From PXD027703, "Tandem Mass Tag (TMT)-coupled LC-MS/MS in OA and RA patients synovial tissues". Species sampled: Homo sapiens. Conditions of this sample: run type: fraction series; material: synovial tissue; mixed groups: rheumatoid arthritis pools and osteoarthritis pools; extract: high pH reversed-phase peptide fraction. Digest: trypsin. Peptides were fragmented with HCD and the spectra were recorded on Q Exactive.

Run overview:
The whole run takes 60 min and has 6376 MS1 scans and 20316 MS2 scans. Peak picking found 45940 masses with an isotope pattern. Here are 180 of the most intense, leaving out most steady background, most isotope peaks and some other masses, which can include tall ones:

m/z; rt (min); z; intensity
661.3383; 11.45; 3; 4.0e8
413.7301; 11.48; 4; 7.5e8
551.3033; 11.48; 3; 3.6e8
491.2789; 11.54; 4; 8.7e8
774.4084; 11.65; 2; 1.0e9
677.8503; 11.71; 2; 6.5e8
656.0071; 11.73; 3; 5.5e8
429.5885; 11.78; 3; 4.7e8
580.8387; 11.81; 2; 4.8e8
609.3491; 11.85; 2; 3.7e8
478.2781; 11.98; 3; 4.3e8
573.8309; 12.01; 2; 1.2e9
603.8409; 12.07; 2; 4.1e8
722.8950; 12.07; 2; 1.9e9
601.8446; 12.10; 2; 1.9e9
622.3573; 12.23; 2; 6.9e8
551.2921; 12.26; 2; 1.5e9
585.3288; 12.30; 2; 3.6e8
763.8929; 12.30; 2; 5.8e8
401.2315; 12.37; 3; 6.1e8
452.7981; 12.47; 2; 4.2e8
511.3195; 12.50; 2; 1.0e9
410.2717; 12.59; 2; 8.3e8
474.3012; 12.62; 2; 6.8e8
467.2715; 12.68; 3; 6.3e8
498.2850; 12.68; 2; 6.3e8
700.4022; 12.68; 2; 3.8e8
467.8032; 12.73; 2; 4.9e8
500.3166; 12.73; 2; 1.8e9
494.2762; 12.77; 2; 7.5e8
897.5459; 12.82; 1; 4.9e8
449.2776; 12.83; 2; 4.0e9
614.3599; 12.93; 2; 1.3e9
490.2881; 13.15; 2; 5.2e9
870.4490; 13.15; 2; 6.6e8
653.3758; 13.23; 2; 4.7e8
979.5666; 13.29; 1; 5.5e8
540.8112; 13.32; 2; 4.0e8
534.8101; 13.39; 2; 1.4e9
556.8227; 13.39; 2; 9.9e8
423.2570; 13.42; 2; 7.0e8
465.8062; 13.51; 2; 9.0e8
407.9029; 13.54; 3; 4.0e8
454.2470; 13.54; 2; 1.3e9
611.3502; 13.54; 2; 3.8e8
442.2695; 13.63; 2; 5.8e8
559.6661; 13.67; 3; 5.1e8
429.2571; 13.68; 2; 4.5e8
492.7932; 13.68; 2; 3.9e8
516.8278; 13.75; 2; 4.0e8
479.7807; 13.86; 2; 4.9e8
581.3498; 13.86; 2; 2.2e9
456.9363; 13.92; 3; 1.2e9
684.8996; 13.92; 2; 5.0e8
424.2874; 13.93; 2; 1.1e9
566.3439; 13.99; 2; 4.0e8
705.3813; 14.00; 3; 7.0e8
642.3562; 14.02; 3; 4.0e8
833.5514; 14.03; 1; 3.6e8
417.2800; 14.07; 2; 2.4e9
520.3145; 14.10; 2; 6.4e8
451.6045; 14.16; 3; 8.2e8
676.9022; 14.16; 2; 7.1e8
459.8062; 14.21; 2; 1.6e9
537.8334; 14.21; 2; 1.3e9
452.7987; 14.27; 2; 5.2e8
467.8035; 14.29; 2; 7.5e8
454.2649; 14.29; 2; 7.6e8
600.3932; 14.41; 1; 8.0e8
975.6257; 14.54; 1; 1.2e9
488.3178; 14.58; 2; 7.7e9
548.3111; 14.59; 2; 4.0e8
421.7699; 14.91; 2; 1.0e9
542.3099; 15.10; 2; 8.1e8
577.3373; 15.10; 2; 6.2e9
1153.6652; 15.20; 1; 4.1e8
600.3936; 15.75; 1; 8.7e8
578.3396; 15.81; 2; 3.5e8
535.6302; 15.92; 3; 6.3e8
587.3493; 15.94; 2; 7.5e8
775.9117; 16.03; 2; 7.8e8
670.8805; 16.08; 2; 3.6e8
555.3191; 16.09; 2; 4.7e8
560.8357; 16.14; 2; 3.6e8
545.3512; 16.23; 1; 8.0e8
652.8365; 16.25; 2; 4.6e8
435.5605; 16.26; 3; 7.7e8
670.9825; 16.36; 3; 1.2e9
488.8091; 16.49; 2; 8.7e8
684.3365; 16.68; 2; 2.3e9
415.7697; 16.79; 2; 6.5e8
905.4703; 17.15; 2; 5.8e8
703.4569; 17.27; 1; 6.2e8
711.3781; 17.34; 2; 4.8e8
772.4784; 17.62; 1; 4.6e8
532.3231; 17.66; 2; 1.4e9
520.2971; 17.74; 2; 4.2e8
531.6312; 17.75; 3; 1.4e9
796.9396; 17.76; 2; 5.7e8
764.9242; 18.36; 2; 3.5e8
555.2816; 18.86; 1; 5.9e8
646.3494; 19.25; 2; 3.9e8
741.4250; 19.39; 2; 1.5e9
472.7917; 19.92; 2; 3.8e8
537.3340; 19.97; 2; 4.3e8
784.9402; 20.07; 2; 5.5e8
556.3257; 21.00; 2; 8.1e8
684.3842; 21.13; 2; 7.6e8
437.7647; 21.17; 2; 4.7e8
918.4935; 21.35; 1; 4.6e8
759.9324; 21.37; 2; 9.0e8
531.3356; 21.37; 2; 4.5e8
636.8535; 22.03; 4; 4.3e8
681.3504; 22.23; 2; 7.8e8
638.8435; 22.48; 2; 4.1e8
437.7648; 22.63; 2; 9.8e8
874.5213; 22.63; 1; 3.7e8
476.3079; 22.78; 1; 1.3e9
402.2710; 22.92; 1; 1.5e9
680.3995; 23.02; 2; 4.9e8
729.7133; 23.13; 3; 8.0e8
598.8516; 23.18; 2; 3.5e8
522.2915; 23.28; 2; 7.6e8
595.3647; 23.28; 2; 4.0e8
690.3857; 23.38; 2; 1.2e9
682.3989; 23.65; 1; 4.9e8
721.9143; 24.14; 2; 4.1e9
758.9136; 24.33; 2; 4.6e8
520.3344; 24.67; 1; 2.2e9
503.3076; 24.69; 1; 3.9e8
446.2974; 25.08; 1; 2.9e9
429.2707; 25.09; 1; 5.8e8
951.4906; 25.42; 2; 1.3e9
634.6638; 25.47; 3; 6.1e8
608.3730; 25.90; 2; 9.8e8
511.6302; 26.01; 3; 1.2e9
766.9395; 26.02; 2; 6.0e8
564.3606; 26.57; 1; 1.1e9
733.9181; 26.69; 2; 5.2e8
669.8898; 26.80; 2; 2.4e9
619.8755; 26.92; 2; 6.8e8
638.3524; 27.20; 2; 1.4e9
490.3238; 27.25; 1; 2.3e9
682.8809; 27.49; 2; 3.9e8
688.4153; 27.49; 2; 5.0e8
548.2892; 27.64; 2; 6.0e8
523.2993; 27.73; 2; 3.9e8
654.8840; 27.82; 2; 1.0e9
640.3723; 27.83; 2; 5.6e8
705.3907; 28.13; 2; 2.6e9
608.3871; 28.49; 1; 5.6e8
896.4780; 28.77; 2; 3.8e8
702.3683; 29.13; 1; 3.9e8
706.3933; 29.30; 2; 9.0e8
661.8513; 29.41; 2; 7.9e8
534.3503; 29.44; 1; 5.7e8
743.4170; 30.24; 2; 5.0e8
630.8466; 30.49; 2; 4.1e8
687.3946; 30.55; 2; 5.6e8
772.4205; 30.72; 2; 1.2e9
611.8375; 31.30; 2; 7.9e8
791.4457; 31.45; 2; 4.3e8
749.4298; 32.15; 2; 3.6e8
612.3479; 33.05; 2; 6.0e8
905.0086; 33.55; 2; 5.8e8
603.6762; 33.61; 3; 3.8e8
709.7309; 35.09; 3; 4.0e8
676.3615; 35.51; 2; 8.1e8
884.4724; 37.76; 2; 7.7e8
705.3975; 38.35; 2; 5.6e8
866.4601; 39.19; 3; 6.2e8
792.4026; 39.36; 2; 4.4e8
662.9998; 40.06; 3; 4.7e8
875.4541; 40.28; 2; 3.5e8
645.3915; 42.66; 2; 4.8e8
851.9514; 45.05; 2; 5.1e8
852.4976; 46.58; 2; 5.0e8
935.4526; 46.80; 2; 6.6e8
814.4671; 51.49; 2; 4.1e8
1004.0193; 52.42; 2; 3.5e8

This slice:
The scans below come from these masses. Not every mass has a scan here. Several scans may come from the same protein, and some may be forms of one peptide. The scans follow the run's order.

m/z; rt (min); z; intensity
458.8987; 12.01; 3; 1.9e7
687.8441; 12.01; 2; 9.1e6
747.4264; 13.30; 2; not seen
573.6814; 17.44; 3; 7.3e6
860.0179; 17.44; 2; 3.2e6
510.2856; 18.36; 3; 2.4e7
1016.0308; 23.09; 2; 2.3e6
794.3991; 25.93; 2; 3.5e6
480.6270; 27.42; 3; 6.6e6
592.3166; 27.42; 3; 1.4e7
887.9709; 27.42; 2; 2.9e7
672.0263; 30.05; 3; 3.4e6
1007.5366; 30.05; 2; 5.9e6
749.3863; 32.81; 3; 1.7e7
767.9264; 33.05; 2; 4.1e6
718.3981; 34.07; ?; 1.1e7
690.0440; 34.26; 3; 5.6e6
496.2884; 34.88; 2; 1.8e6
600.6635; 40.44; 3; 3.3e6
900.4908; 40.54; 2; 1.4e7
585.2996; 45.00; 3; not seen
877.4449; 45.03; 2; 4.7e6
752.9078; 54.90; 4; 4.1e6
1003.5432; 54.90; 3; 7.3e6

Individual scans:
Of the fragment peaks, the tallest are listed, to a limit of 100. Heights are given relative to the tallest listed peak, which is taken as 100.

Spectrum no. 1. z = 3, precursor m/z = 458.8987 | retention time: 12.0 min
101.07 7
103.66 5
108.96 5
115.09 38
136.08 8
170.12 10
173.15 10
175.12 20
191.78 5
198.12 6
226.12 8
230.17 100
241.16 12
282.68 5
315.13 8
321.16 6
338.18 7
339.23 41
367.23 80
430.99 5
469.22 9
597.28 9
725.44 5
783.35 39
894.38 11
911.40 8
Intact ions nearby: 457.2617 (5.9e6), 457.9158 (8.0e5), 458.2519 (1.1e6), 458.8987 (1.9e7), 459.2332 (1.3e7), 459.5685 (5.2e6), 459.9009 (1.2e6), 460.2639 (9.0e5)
Fragment annotation:
* 175.12 = y1+
* 338.18 = y2+
* 469.22 = y3+
* 597.28 = y4+
* 783.35 = y6+
* 911.40 = y7+
* 367.23 = b1+
* 321.16 = y2-NH3+
* 894.38 = y7-NH3+
* 339.23 = a1+
* 198.12 = PQ-CO internal
* 226.12 = PQ internal
* 315.13 = QGE internal
* 101.07 = Q immonium
* 136.08 = Y immonium
* 230.17 = whole tag
Peptide call: [+229.1629]-HPQGEQMYR (confidence 0.99)
From: Plectin (PLEC, Q15149)

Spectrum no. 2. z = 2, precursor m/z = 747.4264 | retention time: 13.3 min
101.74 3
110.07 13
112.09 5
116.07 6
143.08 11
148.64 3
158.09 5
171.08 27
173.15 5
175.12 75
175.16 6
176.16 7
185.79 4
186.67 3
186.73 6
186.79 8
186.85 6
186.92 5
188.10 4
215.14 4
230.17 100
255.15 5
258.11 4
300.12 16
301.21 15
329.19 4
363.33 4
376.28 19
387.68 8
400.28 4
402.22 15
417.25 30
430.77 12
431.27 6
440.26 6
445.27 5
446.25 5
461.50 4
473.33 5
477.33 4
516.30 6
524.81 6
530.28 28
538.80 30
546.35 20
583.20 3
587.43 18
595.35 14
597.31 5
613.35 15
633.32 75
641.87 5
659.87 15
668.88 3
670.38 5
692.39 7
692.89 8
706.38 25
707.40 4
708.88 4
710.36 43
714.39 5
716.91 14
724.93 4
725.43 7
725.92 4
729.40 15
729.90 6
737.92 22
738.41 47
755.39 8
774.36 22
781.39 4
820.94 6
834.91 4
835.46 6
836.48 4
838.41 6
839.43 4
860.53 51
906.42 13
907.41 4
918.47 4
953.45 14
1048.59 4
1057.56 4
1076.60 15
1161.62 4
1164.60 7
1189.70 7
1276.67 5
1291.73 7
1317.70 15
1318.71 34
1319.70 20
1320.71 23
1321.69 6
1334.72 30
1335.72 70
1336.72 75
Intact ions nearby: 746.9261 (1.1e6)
Fragment annotation:
* 175.12 = y1+
* 417.25 = y3+
* 633.32 = y5+
* 906.42 = y8+
* 587.43 = b1+
* 860.53 = b4+
* 430.77 = b4++
* 1076.60 = b6+
* 538.80 = b6++
* 1189.70 = b7+
* 595.35 = b7++
* 1318.71 = b8+
* 659.87 = b8++
* 158.09 = y1-NH3+
* 737.92 = parent-H2O++
* 738.41 = parent-NH3++
* 112.09 = R-NH3 immonium
* 230.17 = whole tag
Peptide call: [+229.1629]-K[+229.1629]ASDSELER at M+1 (confidence 0.85); else something else (confidence 0.15)
From: Plectin (PLEC, Q15149)

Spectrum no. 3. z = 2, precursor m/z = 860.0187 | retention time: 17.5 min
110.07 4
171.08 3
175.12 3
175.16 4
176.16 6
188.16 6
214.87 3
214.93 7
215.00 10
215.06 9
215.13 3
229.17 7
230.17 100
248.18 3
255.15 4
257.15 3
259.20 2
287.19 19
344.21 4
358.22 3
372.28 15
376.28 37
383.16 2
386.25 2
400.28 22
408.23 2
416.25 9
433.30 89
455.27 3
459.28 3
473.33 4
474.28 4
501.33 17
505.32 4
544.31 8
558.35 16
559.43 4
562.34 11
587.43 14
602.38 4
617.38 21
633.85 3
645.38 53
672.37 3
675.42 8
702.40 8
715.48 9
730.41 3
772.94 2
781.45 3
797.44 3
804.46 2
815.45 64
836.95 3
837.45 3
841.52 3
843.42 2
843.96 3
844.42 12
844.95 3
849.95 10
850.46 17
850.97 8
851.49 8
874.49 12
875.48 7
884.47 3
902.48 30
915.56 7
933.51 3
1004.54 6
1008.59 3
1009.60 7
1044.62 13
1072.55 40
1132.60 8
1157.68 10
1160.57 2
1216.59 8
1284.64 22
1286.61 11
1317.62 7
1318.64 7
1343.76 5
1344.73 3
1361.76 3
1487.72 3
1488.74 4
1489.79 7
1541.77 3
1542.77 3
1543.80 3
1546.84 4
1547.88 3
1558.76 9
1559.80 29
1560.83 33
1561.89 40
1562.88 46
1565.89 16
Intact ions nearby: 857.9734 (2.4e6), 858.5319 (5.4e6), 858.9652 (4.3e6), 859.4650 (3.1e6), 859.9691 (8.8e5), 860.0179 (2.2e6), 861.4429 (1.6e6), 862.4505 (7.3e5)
Fragment annotation:
* 376.28 = y1+
* 505.32 = y2+
* 562.34 = y3+
* 675.42 = y4+
* 804.46 = y5+
* 933.51 = y6+
* 1004.54 = y7+
* 1132.60 = y8+
* 587.43 = b1+
* 715.48 = b2+
* 915.56 = b4+
* 1044.62 = b5+
* 1157.68 = b6+
* 1343.76 = b8+
* 559.43 = a1+
* 230.17 = whole tag
Peptide call: [+229.1629]-K[+229.1629]QAEEIGEK[+229.1629] (confidence 0.90)
From: Plectin (PLEC, Q15149)

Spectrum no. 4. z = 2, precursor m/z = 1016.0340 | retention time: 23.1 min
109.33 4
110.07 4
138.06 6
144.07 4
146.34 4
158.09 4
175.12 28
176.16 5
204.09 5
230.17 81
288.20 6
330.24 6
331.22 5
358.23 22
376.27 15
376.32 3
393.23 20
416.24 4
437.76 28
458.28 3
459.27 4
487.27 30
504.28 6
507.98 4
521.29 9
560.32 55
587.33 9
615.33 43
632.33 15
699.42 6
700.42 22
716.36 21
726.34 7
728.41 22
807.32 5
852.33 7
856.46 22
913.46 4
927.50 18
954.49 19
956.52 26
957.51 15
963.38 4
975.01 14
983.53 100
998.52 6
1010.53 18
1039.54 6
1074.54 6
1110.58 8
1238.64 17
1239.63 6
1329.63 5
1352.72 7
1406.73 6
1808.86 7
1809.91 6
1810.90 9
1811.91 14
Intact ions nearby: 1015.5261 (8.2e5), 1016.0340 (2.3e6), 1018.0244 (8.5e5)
Fragment annotation:
* 175.12 = y1+
* 560.32 = y5+
* 956.52 = y9+
* 358.23 = b1+
* 487.27 = b2+
* 615.33 = b3+
* 728.41 = b4+
* 856.46 = b5+
* 927.50 = b6+
* 1074.54 = b7+
* 158.09 = y1-NH3+
* 330.24 = a1+
* 459.27 = a2+
* 587.33 = a3+
* 700.42 = a4+
* 983.53 = parent-CH4SO++
* 230.17 = whole tag
Peptide call: [+229.1629]-QEQIQAM[+15.9949]PLADSQAVR at M+1 (confidence 0.99)
From: Plectin (PLEC, Q15149)

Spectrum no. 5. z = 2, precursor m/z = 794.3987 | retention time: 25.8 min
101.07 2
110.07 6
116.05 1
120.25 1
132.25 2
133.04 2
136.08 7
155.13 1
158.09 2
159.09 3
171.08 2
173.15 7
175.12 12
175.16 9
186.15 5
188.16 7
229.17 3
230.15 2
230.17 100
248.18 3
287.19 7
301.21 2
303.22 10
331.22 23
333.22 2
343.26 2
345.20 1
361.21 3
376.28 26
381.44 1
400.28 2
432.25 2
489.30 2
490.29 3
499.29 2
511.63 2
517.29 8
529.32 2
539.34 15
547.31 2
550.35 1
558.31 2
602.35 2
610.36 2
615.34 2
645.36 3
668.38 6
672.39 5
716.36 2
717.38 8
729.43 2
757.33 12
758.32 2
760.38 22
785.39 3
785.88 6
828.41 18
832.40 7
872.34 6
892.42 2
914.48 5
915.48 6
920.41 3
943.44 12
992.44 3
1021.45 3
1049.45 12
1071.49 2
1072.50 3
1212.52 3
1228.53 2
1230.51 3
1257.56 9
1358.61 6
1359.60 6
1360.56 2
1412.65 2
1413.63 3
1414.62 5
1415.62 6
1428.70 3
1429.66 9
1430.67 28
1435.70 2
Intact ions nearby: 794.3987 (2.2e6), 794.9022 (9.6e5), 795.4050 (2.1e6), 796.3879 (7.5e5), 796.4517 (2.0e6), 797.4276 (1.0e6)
Fragment annotation:
* 376.28 = y1+
* 539.34 = y2+
* 668.38 = y3+
* 828.41 = y4+
* 943.44 = y5+
* 1071.49 = y6+
* 1257.56 = y7+
* 331.22 = b1+
* 517.29 = b2+
* 645.36 = b3+
* 760.38 = b4+
* 920.41 = b5+
* 1049.45 = b6+
* 1212.52 = b7+
* 499.29 = b2-H2O+
* 303.22 = a1+
* 489.30 = a2+
* 892.42 = a5+
* 785.39 = parent-H2O++
* 785.88 = parent-NH3++
* 101.07 = Q immonium
* 133.04 = C(cam) immonium
* 136.08 = Y immonium
* 159.09 = W immonium
* 230.17 = whole tag
* 1072.50 = y6+ M+1
Peptide call: [+229.1629]-TWQDC[+57.0215]EYK[+229.1629] (confidence 0.99)
From: Kininogen-1 (KNG1, P01042)

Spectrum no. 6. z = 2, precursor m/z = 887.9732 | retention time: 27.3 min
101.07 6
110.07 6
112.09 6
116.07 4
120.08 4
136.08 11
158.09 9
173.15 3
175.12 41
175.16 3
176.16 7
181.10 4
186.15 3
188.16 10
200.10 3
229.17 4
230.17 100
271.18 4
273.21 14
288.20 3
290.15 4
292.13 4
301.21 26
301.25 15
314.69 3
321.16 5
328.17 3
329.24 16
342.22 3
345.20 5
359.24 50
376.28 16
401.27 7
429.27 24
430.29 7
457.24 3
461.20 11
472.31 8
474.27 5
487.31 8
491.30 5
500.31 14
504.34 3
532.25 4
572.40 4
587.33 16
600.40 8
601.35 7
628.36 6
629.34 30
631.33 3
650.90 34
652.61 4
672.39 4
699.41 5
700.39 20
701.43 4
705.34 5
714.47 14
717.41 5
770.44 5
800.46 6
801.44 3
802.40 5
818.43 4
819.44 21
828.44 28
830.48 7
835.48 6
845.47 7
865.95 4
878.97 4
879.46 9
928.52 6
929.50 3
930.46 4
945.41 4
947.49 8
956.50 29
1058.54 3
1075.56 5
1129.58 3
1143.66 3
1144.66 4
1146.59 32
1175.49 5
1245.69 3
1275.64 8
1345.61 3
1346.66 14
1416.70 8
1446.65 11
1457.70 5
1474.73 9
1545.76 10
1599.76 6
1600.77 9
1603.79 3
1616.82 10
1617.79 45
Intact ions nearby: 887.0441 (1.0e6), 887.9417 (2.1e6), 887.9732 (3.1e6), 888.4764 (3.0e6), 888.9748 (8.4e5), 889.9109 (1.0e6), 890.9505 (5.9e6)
Fragment annotation:
* 175.12 = y1+
* 288.20 = y2+
* 359.24 = y3+
* 474.27 = y4+
* 819.44 = y7+
* 947.49 = y8+
* 1075.56 = y9+
* 1146.59 = y10+
* 1275.64 = y11+
* 1346.66 = y12+
* 1474.73 = y13+
* 301.21 = b1+
* 429.27 = b2+
* 500.31 = b3+
* 629.34 = b4+
* 700.39 = b5+
* 828.44 = b6+
* 956.50 = b7+
* 1416.70 = b11+
* 158.09 = y1-NH3+
* 271.18 = y2-NH3+
* 342.22 = y3-NH3+
* 457.24 = y4-NH3+
* 802.40 = y7-NH3+
* 930.46 = y8-NH3+
* 1058.54 = y9-NH3+
* 1129.58 = y10-NH3+
* 1457.70 = y13-NH3+
* 273.21 = a1+
* 401.27 = a2+
* 472.31 = a3+
* 601.35 = a4+
* 672.39 = a5+
* 878.97 = parent-H2O++
* 879.46 = parent-NH3++
* 200.10 = QA internal
* 461.20 = PTFD internal
* 101.07 = Q immonium
* 112.09 = R-NH3 immonium
* 120.08 = F immonium
* 230.17 = whole tag
Peptide call: [+229.1629]-AQAEAQQPTFDALR (confidence 0.99)
From: Plectin (PLEC, Q15149)
Likely co-fragmented peptide: [+229.1629]-VTGLTENSDYQYR (2+), giving b2+ 430.29, b3+ 487.31, b4+ 600.40, b6+ 830.48, y7+ 945.41, y11+ 1345.61, y12+ 1446.65, b12+ 1600.77

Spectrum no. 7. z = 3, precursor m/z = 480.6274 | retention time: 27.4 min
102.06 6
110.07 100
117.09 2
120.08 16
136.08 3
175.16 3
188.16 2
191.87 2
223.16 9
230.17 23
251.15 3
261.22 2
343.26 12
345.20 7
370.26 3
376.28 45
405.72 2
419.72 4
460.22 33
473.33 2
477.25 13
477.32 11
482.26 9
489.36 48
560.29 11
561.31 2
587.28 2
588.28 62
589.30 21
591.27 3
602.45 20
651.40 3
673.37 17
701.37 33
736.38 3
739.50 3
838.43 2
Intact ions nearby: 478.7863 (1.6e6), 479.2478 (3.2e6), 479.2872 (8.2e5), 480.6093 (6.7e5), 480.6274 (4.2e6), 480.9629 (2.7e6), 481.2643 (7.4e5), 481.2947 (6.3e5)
Fragment annotation:
* 376.28 = y1+
* 489.36 = y2+
* 602.45 = y3+
* 739.50 = y4+
* 370.26 = y4++
* 345.20 = b1+
* 460.22 = b2+
* 588.28 = b3+
* 701.37 = b4+
* 838.43 = b5+
* 419.72 = b5++
* 560.29 = a3+
* 673.37 = a4+
* 223.16 = IH-CO internal
* 251.15 = IH internal
* 110.07 = H immonium
* 230.17 = whole tag
Peptide call: [+229.1629]-DDQIHILK[+229.1629] (confidence 0.99)
From: Polyunsaturated fatty acid 5-lipoxygenase (ALOX5, P09917)

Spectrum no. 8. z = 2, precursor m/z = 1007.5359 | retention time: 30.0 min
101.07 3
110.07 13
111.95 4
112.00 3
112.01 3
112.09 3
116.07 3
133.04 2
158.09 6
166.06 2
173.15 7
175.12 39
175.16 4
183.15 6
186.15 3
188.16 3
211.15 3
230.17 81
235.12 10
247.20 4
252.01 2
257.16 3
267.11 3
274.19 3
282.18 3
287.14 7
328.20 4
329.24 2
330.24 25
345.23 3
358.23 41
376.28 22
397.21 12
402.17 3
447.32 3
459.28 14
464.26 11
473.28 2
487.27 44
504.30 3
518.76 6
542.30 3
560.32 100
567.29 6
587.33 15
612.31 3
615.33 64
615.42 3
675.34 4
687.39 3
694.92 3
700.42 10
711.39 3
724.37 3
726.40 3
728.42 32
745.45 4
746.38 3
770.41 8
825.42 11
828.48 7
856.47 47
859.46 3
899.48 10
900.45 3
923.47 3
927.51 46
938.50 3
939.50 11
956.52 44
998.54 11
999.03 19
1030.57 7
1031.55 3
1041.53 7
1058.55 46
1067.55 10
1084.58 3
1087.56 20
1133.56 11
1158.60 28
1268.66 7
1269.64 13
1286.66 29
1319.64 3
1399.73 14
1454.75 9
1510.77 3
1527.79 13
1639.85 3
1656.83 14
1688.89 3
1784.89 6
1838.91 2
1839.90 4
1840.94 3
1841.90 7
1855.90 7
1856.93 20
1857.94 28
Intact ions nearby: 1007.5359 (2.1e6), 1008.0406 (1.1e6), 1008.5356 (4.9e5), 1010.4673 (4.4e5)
Fragment annotation:
* 175.12 = y1+
* 274.19 = y2+
* 473.28 = y4+
* 560.32 = y5+
* 675.34 = y6+
* 746.38 = y7+
* 859.46 = y8+
* 956.52 = y9+
* 1087.56 = y10+
* 1158.60 = y11+
* 1286.66 = y12+
* 1399.73 = y13+
* 1527.79 = y14+
* 1656.83 = y15+
* 358.23 = b1+
* 487.27 = b2+
* 615.33 = b3+
* 728.42 = b4+
* 856.47 = b5+
* 927.51 = b6+
* 1058.55 = b7+
* 1454.75 = b11+
* 158.09 = y1-NH3+
* 257.16 = y2-NH3+
* 328.20 = y3-NH3+
* 542.30 = y5-H2O+
* 938.50 = y9-H2O+
* 1269.64 = y12-NH3+
* 1510.77 = y14-NH3+
* 711.39 = b4-NH3+
* 1041.53 = b7-NH3+
* 330.24 = a1+
* 459.28 = a2+
* 587.33 = a3+
* 700.42 = a4+
* 828.48 = a5+
* 998.54 = parent-H2O++
* 999.03 = parent-NH3++
* 183.15 = PL-CO internal
* 211.15 = PL internal
* 282.18 = PLA internal
* 287.14 = SQA internal
* 397.21 = PLAD internal
* 402.17 = ADSQ internal
* 101.07 = Q immonium
* 112.09 = R-NH3 immonium
* 230.17 = whole tag
Peptide call: [+229.1629]-QEQIQAMPLADSQAVR (confidence 0.99)
From: Plectin (PLEC, Q15149)

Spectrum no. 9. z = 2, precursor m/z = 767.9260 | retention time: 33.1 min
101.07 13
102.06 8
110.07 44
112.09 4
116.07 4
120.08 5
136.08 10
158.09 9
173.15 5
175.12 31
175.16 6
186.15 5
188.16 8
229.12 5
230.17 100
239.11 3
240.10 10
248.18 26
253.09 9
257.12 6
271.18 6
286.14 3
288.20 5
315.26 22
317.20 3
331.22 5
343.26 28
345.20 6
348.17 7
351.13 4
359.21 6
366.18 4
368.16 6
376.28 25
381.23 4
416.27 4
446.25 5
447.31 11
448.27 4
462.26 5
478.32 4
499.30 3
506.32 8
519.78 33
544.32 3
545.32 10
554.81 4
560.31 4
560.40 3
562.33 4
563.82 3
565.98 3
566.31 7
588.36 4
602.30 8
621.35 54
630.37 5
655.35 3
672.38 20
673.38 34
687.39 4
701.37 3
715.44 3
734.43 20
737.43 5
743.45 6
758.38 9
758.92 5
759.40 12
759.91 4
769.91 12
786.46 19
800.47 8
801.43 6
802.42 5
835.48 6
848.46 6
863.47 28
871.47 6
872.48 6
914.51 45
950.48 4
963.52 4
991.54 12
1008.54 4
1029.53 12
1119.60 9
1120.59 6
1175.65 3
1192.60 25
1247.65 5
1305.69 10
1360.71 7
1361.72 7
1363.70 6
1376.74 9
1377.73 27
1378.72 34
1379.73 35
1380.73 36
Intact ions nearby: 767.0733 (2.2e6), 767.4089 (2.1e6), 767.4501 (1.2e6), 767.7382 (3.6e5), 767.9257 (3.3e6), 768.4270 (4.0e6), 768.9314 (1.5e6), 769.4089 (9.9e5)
Fragment annotation:
* 175.12 = y1+
* 288.20 = y2+
* 416.27 = y3+
* 544.32 = y4+
* 672.38 = y5+
* 801.43 = y6+
* 914.51 = y7+
* 1029.53 = y8+
* 1192.60 = y9+
* 343.26 = b1+
* 506.32 = b2+
* 621.35 = b3+
* 734.43 = b4+
* 863.47 = b5+
* 991.54 = b6+
* 1247.65 = b8+
* 158.09 = y1-NH3+
* 271.18 = y2-NH3+
* 655.35 = y5-NH3+
* 315.26 = a1+
* 478.32 = a2+
* 835.48 = a5+
* 758.92 = parent-H2O++
* 101.07 = Q immonium
* 102.06 = E immonium
* 112.09 = R-NH3 immonium
* 136.08 = Y immonium
* 230.17 = whole tag
Peptide call: [+229.1629]-LYDIEQQQIR (confidence 0.99)
From: Lambda-crystallin homolog (CRYL1, Q9Y2S2)

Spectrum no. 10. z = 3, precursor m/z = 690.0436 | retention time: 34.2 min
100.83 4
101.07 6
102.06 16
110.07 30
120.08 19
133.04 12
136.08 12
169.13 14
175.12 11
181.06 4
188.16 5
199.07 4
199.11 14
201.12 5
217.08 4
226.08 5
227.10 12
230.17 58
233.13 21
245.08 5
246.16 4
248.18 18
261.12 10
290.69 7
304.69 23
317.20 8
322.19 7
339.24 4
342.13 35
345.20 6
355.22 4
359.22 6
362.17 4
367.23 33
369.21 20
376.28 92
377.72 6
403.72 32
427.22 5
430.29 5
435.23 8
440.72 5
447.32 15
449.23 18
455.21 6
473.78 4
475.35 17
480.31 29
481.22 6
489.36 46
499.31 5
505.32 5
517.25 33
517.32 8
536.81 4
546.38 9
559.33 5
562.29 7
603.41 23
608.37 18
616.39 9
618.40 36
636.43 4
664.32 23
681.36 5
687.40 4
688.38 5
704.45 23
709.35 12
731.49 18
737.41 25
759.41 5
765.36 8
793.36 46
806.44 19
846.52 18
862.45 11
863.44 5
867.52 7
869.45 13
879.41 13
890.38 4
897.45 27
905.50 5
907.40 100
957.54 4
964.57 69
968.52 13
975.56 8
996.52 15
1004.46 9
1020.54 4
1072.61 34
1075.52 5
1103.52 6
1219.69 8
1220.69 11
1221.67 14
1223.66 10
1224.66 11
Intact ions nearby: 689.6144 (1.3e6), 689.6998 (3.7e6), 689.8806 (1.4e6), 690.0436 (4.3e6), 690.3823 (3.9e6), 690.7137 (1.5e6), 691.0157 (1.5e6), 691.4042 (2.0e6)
Fragment annotation:
* 376.28 = y1+
* 489.36 = y2+
* 618.40 = y3+
* 731.49 = y4+
* 846.52 = y5+
* 975.56 = y6+
* 1072.61 = y7+
* 536.81 = y7++
* 367.23 = b1+
* 480.31 = b2+
* 608.37 = b3+
* 304.69 = b3++
* 737.41 = b4+
* 369.21 = b4++
* 897.45 = b5+
* 449.23 = b5++
* 996.52 = b6+
* 440.72 = b5-NH3++
* 339.24 = a1+
* 869.45 = a5+
* 968.52 = a6+
* 342.13 = PED internal
* 455.21 = PEDL internal
* 101.07 = Q immonium
* 102.06 = E immonium
* 110.07 = H immonium
* 133.04 = C(cam) immonium
* 230.17 = whole tag
Peptide call: [+229.1629]-HIQEC[+57.0215]VPEDLELK[+229.1629] (confidence 0.99)
From: Lambda-crystallin homolog (CRYL1, Q9Y2S2)

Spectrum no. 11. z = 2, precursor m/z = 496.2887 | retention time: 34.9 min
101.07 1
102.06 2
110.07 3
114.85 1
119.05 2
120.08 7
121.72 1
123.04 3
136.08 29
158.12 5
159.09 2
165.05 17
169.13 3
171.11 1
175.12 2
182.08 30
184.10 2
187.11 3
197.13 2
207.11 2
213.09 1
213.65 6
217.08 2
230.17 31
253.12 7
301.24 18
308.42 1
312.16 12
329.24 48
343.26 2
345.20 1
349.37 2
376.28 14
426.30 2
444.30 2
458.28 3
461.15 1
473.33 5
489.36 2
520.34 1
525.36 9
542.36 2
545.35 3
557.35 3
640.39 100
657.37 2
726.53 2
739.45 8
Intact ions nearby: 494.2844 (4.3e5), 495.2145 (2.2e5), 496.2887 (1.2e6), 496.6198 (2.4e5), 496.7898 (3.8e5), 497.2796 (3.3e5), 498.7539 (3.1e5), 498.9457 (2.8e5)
Fragment annotation:
* 182.08 = y1+
* 253.12 = y2+
* 329.24 = b1+
* 426.30 = b2+
* 525.36 = b3+
* 640.39 = b4+
* 739.45 = b5+
* 301.24 = a1+
* 169.13 = PV-CO internal
* 171.11 = VA internal
* 197.13 = PV internal
* 312.16 = PVD internal
* 136.08 = Y immonium
* 230.17 = whole tag
Peptide call: [+229.1629]-VPVDVAY (confidence 0.98)
From: Plectin (PLEC, Q15149) (or a close relative)

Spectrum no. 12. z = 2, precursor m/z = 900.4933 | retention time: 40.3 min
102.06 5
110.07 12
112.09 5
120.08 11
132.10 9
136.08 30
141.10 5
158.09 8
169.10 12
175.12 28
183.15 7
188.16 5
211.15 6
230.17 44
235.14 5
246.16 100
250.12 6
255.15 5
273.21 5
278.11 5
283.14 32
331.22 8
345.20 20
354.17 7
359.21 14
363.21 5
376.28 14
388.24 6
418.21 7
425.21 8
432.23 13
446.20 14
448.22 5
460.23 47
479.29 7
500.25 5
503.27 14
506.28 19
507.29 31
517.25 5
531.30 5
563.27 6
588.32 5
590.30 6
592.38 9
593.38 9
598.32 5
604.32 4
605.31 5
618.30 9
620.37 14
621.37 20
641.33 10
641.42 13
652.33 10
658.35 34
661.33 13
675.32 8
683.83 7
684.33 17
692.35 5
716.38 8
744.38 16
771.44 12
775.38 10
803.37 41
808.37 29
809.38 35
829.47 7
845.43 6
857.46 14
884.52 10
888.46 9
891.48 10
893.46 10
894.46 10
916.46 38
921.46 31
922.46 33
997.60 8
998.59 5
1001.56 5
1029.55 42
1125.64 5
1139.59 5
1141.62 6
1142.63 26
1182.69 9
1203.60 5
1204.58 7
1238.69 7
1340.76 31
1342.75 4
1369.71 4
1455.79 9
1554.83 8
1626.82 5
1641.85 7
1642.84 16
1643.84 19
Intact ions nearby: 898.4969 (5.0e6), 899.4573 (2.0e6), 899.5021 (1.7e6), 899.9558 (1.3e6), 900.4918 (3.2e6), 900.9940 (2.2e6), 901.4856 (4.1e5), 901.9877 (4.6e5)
Fragment annotation:
* 175.12 = y1+
* 246.16 = y2+
* 448.22 = y4+
* 658.35 = y6+
* 771.44 = y7+
* 884.52 = y8+
* 997.60 = y9+
* 1182.69 = y11+
* 1340.76 = y13+
* 1455.79 = y14+
* 345.20 = b1+
* 460.23 = b2+
* 618.30 = b4+
* 675.32 = b5+
* 803.37 = b6+
* 916.46 = b7+
* 1029.55 = b8+
* 1142.63 = b9+
* 1554.83 = b13+
* 158.09 = y1-NH3+
* 641.33 = y6-NH3+
* 432.23 = a2+
* 590.30 = a4+
* 775.38 = a6+
* 888.46 = a7+
* 1001.56 = a8+
* 891.48 = parent-H2O++
* 112.09 = R-NH3 immonium
* 230.17 = whole tag
Peptide call: [+229.1629]-DDGTGQLLLPLSDAR (confidence 0.99)
From: Plectin (PLEC, Q15149)

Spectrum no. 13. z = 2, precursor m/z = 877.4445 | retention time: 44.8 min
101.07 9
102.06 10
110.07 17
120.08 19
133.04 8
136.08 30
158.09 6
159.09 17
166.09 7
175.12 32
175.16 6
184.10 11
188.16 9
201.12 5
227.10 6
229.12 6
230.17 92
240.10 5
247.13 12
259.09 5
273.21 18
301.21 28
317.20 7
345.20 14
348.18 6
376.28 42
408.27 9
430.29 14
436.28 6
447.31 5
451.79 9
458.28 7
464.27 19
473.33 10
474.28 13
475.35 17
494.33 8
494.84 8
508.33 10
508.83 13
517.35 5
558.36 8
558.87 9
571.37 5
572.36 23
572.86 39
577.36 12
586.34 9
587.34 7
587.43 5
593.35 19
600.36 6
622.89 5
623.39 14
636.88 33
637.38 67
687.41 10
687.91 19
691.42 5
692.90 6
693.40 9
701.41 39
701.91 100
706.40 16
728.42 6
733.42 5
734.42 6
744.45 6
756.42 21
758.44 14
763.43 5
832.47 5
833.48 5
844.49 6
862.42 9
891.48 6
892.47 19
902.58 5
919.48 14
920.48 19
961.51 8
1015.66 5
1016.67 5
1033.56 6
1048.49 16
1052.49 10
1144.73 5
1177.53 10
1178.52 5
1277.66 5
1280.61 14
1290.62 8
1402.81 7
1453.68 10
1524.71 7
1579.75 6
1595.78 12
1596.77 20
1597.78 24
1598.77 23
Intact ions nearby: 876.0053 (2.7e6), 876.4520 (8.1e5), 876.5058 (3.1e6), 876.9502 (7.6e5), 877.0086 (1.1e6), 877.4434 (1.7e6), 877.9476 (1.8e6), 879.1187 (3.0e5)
Fragment annotation:
* 175.12 = y1+
* 474.28 = y3+
* 862.42 = y6+
* 1048.49 = y8+
* 1177.53 = y9+
* 1290.62 = y10+
* 1453.68 = y11+
* 301.21 = b1+
* 464.27 = b2+
* 577.36 = b3+
* 706.40 = b4+
* 763.43 = b5+
* 892.47 = b6+
* 1052.49 = b7+
* 1280.61 = b9+
* 1579.75 = b11+
* 158.09 = y1-NH3+
* 273.21 = a1+
* 436.28 = a2+
* 102.06 = E immonium
* 133.04 = C(cam) immonium
* 136.08 = Y immonium
* 159.09 = W immonium
* 230.17 = whole tag
Peptide call: [+229.1629]-AYLEGEC[+57.0215]VEWLR (confidence 0.99)
From: HLA class I histocompatibility antigen, B alpha chain (HLA-B, P01889)

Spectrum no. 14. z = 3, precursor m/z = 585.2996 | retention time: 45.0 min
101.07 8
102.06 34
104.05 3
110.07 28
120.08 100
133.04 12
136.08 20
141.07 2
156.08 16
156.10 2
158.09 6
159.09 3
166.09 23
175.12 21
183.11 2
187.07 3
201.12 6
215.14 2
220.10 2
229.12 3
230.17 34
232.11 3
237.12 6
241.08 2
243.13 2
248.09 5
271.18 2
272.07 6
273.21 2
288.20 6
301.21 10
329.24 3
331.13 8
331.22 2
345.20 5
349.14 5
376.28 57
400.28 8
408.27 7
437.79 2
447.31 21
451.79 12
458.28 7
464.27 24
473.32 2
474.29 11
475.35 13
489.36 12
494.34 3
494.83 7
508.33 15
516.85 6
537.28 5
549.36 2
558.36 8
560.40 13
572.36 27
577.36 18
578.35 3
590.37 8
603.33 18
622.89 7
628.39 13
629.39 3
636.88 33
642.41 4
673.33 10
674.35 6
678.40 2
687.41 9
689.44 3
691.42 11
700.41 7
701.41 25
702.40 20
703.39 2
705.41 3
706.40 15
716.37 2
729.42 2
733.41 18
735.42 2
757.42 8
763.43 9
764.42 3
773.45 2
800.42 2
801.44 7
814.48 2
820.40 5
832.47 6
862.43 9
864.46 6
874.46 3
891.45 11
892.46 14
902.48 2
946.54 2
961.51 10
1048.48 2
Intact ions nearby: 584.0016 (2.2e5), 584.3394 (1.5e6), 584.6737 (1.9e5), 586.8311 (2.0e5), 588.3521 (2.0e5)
Same neutral mass as scan 13, at another charge and at about the same time. The peaks in common include that scan's b3+, b4+, b5+, b6+, y1+, y3+, y6+ and y8+.
Fragment annotation:
* 175.12 = y1+
* 288.20 = y2+
* 474.29 = y3+
* 603.33 = y4+
* 702.40 = y5+
* 862.43 = y6+
* 1048.48 = y8+
* 301.21 = b1+
* 464.27 = b2+
* 577.36 = b3+
* 706.40 = b4+
* 763.43 = b5+
* 892.46 = b6+
* 158.09 = y1-NH3+
* 271.18 = y2-NH3+
* 874.46 = b6-H2O+
* 273.21 = a1+
* 549.36 = a3+
* 678.40 = a4+
* 102.06 = E immonium
* 133.04 = C(cam) immonium
* 136.08 = Y immonium
* 159.09 = W immonium
* 230.17 = whole tag
Peptide call: [+229.1629]-AYLEGEC[+57.0215]VEWLR (confidence 0.99)
From: HLA class I histocompatibility antigen, B alpha chain (HLA-B, P01889)

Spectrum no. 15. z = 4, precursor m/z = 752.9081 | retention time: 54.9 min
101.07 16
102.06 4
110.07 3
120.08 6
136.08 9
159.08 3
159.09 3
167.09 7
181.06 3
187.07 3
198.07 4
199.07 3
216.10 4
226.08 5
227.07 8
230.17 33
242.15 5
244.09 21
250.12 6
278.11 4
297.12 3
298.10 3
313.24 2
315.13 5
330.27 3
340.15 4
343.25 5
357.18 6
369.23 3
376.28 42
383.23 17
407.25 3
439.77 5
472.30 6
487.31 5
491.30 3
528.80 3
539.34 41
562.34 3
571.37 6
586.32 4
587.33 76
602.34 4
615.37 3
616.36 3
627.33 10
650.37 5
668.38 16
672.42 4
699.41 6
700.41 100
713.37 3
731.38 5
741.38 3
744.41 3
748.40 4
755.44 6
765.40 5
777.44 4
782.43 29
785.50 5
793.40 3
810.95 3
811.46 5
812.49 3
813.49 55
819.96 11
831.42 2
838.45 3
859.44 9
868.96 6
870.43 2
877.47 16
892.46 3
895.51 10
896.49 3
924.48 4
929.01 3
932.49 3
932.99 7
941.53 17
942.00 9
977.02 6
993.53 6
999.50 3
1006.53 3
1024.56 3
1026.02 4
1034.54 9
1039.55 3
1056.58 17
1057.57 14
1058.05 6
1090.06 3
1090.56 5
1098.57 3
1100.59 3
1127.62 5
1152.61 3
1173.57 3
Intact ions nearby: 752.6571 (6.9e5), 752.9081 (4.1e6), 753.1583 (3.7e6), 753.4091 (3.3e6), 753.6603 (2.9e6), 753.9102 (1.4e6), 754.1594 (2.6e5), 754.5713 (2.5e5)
Fragment annotation:
* 376.28 = y1+
* 539.34 = y2+
* 668.38 = y3+
* 782.43 = y4+
* 895.51 = y5+
* 1152.61 = y7+
* 755.44 = y8++
* 819.96 = y9++
* 877.47 = y10++
* 977.02 = y12++
* 1034.54 = y13++
* 1098.57 = y14++
* 343.25 = b1+
* 472.30 = b2+
* 587.33 = b3+
* 700.41 = b4+
* 813.49 = b5+
* 1056.58 = b7+
* 1127.62 = b8+
* 929.01 = b12++
* 993.53 = b13++
* 650.37 = y3-H2O+
* 765.40 = y4-NH3+
* 1006.53 = y6-NH3+
* 810.95 = y9-H2O++
* 868.96 = y10-NH3++
* 932.49 = y11-H2O++
* 932.99 = y11-NH3++
* 1026.02 = y13-NH3++
* 1090.06 = y14-NH3++
* 1039.55 = b7-NH3+
* 672.42 = a4+
* 785.50 = a5+
* 159.08 = DA-CO internal
* 187.07 = DA internal
* 216.10 = QD-CO internal
* 242.15 = LQ internal
* 244.09 = QD internal
* 315.13 = QDA internal
* 357.18 = LQD internal
* 487.31 = EK[+229.1629] internal
* 602.34 = DEK[+229.1629] internal
* 615.37 = K[+229.1629]EQ internal
* 731.38 = DEK[+229.1629]E internal
* 744.41 = EK[+229.1629]EQ internal
* 101.07 = Q immonium
* 102.06 = E immonium
* 136.08 = Y immonium
* 230.17 = whole tag
* 811.46 = y9-H2O++ M+1
* 1090.56 = y14-NH3++ M+1
Peptide call: [+229.1629]-LEDLLQDAQDEK[+229.1629]EQLNEYK[+229.1629] (confidence 0.99)
From: Plectin (PLEC, Q15149)

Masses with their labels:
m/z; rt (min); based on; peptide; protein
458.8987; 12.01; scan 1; [+229.1629]-HPQGEQMYR; PLEC
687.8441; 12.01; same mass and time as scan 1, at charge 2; [+229.1629]-HPQGEQMYR; PLEC
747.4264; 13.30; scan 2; [+229.1629]-K[+229.1629]ASDSELER at M+1; PLEC
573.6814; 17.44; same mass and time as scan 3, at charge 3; [+229.1629]-K[+229.1629]QAEEIGEK[+229.1629]; PLEC
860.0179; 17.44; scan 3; [+229.1629]-K[+229.1629]QAEEIGEK[+229.1629]; PLEC
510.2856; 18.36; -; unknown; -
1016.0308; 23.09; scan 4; [+229.1629]-QEQIQAM[+15.9949]PLADSQAVR at M+1; PLEC
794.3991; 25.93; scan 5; [+229.1629]-TWQDC[+57.0215]EYK[+229.1629]; KNG1
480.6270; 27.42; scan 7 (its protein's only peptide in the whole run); [+229.1629]-DDQIHILK[+229.1629]; ALOX5 (rests on one peptide)
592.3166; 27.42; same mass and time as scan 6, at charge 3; [+229.1629]-AQAEAQQPTFDALR; PLEC
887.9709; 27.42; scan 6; [+229.1629]-AQAEAQQPTFDALR; PLEC
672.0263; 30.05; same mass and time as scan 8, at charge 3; [+229.1629]-QEQIQAMPLADSQAVR; PLEC
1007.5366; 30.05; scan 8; [+229.1629]-QEQIQAMPLADSQAVR; PLEC
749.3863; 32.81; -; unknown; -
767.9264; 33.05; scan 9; [+229.1629]-LYDIEQQQIR; CRYL1
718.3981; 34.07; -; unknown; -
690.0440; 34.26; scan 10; [+229.1629]-HIQEC[+57.0215]VPEDLELK[+229.1629]; CRYL1
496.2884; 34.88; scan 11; [+229.1629]-VPVDVAY; PLEC (or a close relative)
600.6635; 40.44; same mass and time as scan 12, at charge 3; [+229.1629]-DDGTGQLLLPLSDAR; PLEC
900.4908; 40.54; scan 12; [+229.1629]-DDGTGQLLLPLSDAR; PLEC
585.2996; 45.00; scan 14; [+229.1629]-AYLEGEC[+57.0215]VEWLR; HLA-B
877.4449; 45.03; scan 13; [+229.1629]-AYLEGEC[+57.0215]VEWLR; HLA-B
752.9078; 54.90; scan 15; [+229.1629]-LEDLLQDAQDEK[+229.1629]EQLNEYK[+229.1629]; PLEC
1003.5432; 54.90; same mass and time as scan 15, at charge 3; [+229.1629]-LEDLLQDAQDEK[+229.1629]EQLNEYK[+229.1629]; PLEC

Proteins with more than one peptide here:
- Scans 1, 2, 3, 4, 6, 8, 11, 12 and 15: 8 peptides of Plectin (PLEC, Q15149). These scans cover residues 601-609, 897-915, 1274-1287, 1367-1382, 2037-2045, 2545-2553, 2961-2967 and 4004-4018 of its 4684 residues. 1 of the peptides could also come from a close relative.
- Scans 9 and 10: 2 peptides of Lambda-crystallin homolog (CRYL1, Q9Y2S2). These scans cover residues 34-43 and 90-102 of its 319 residues.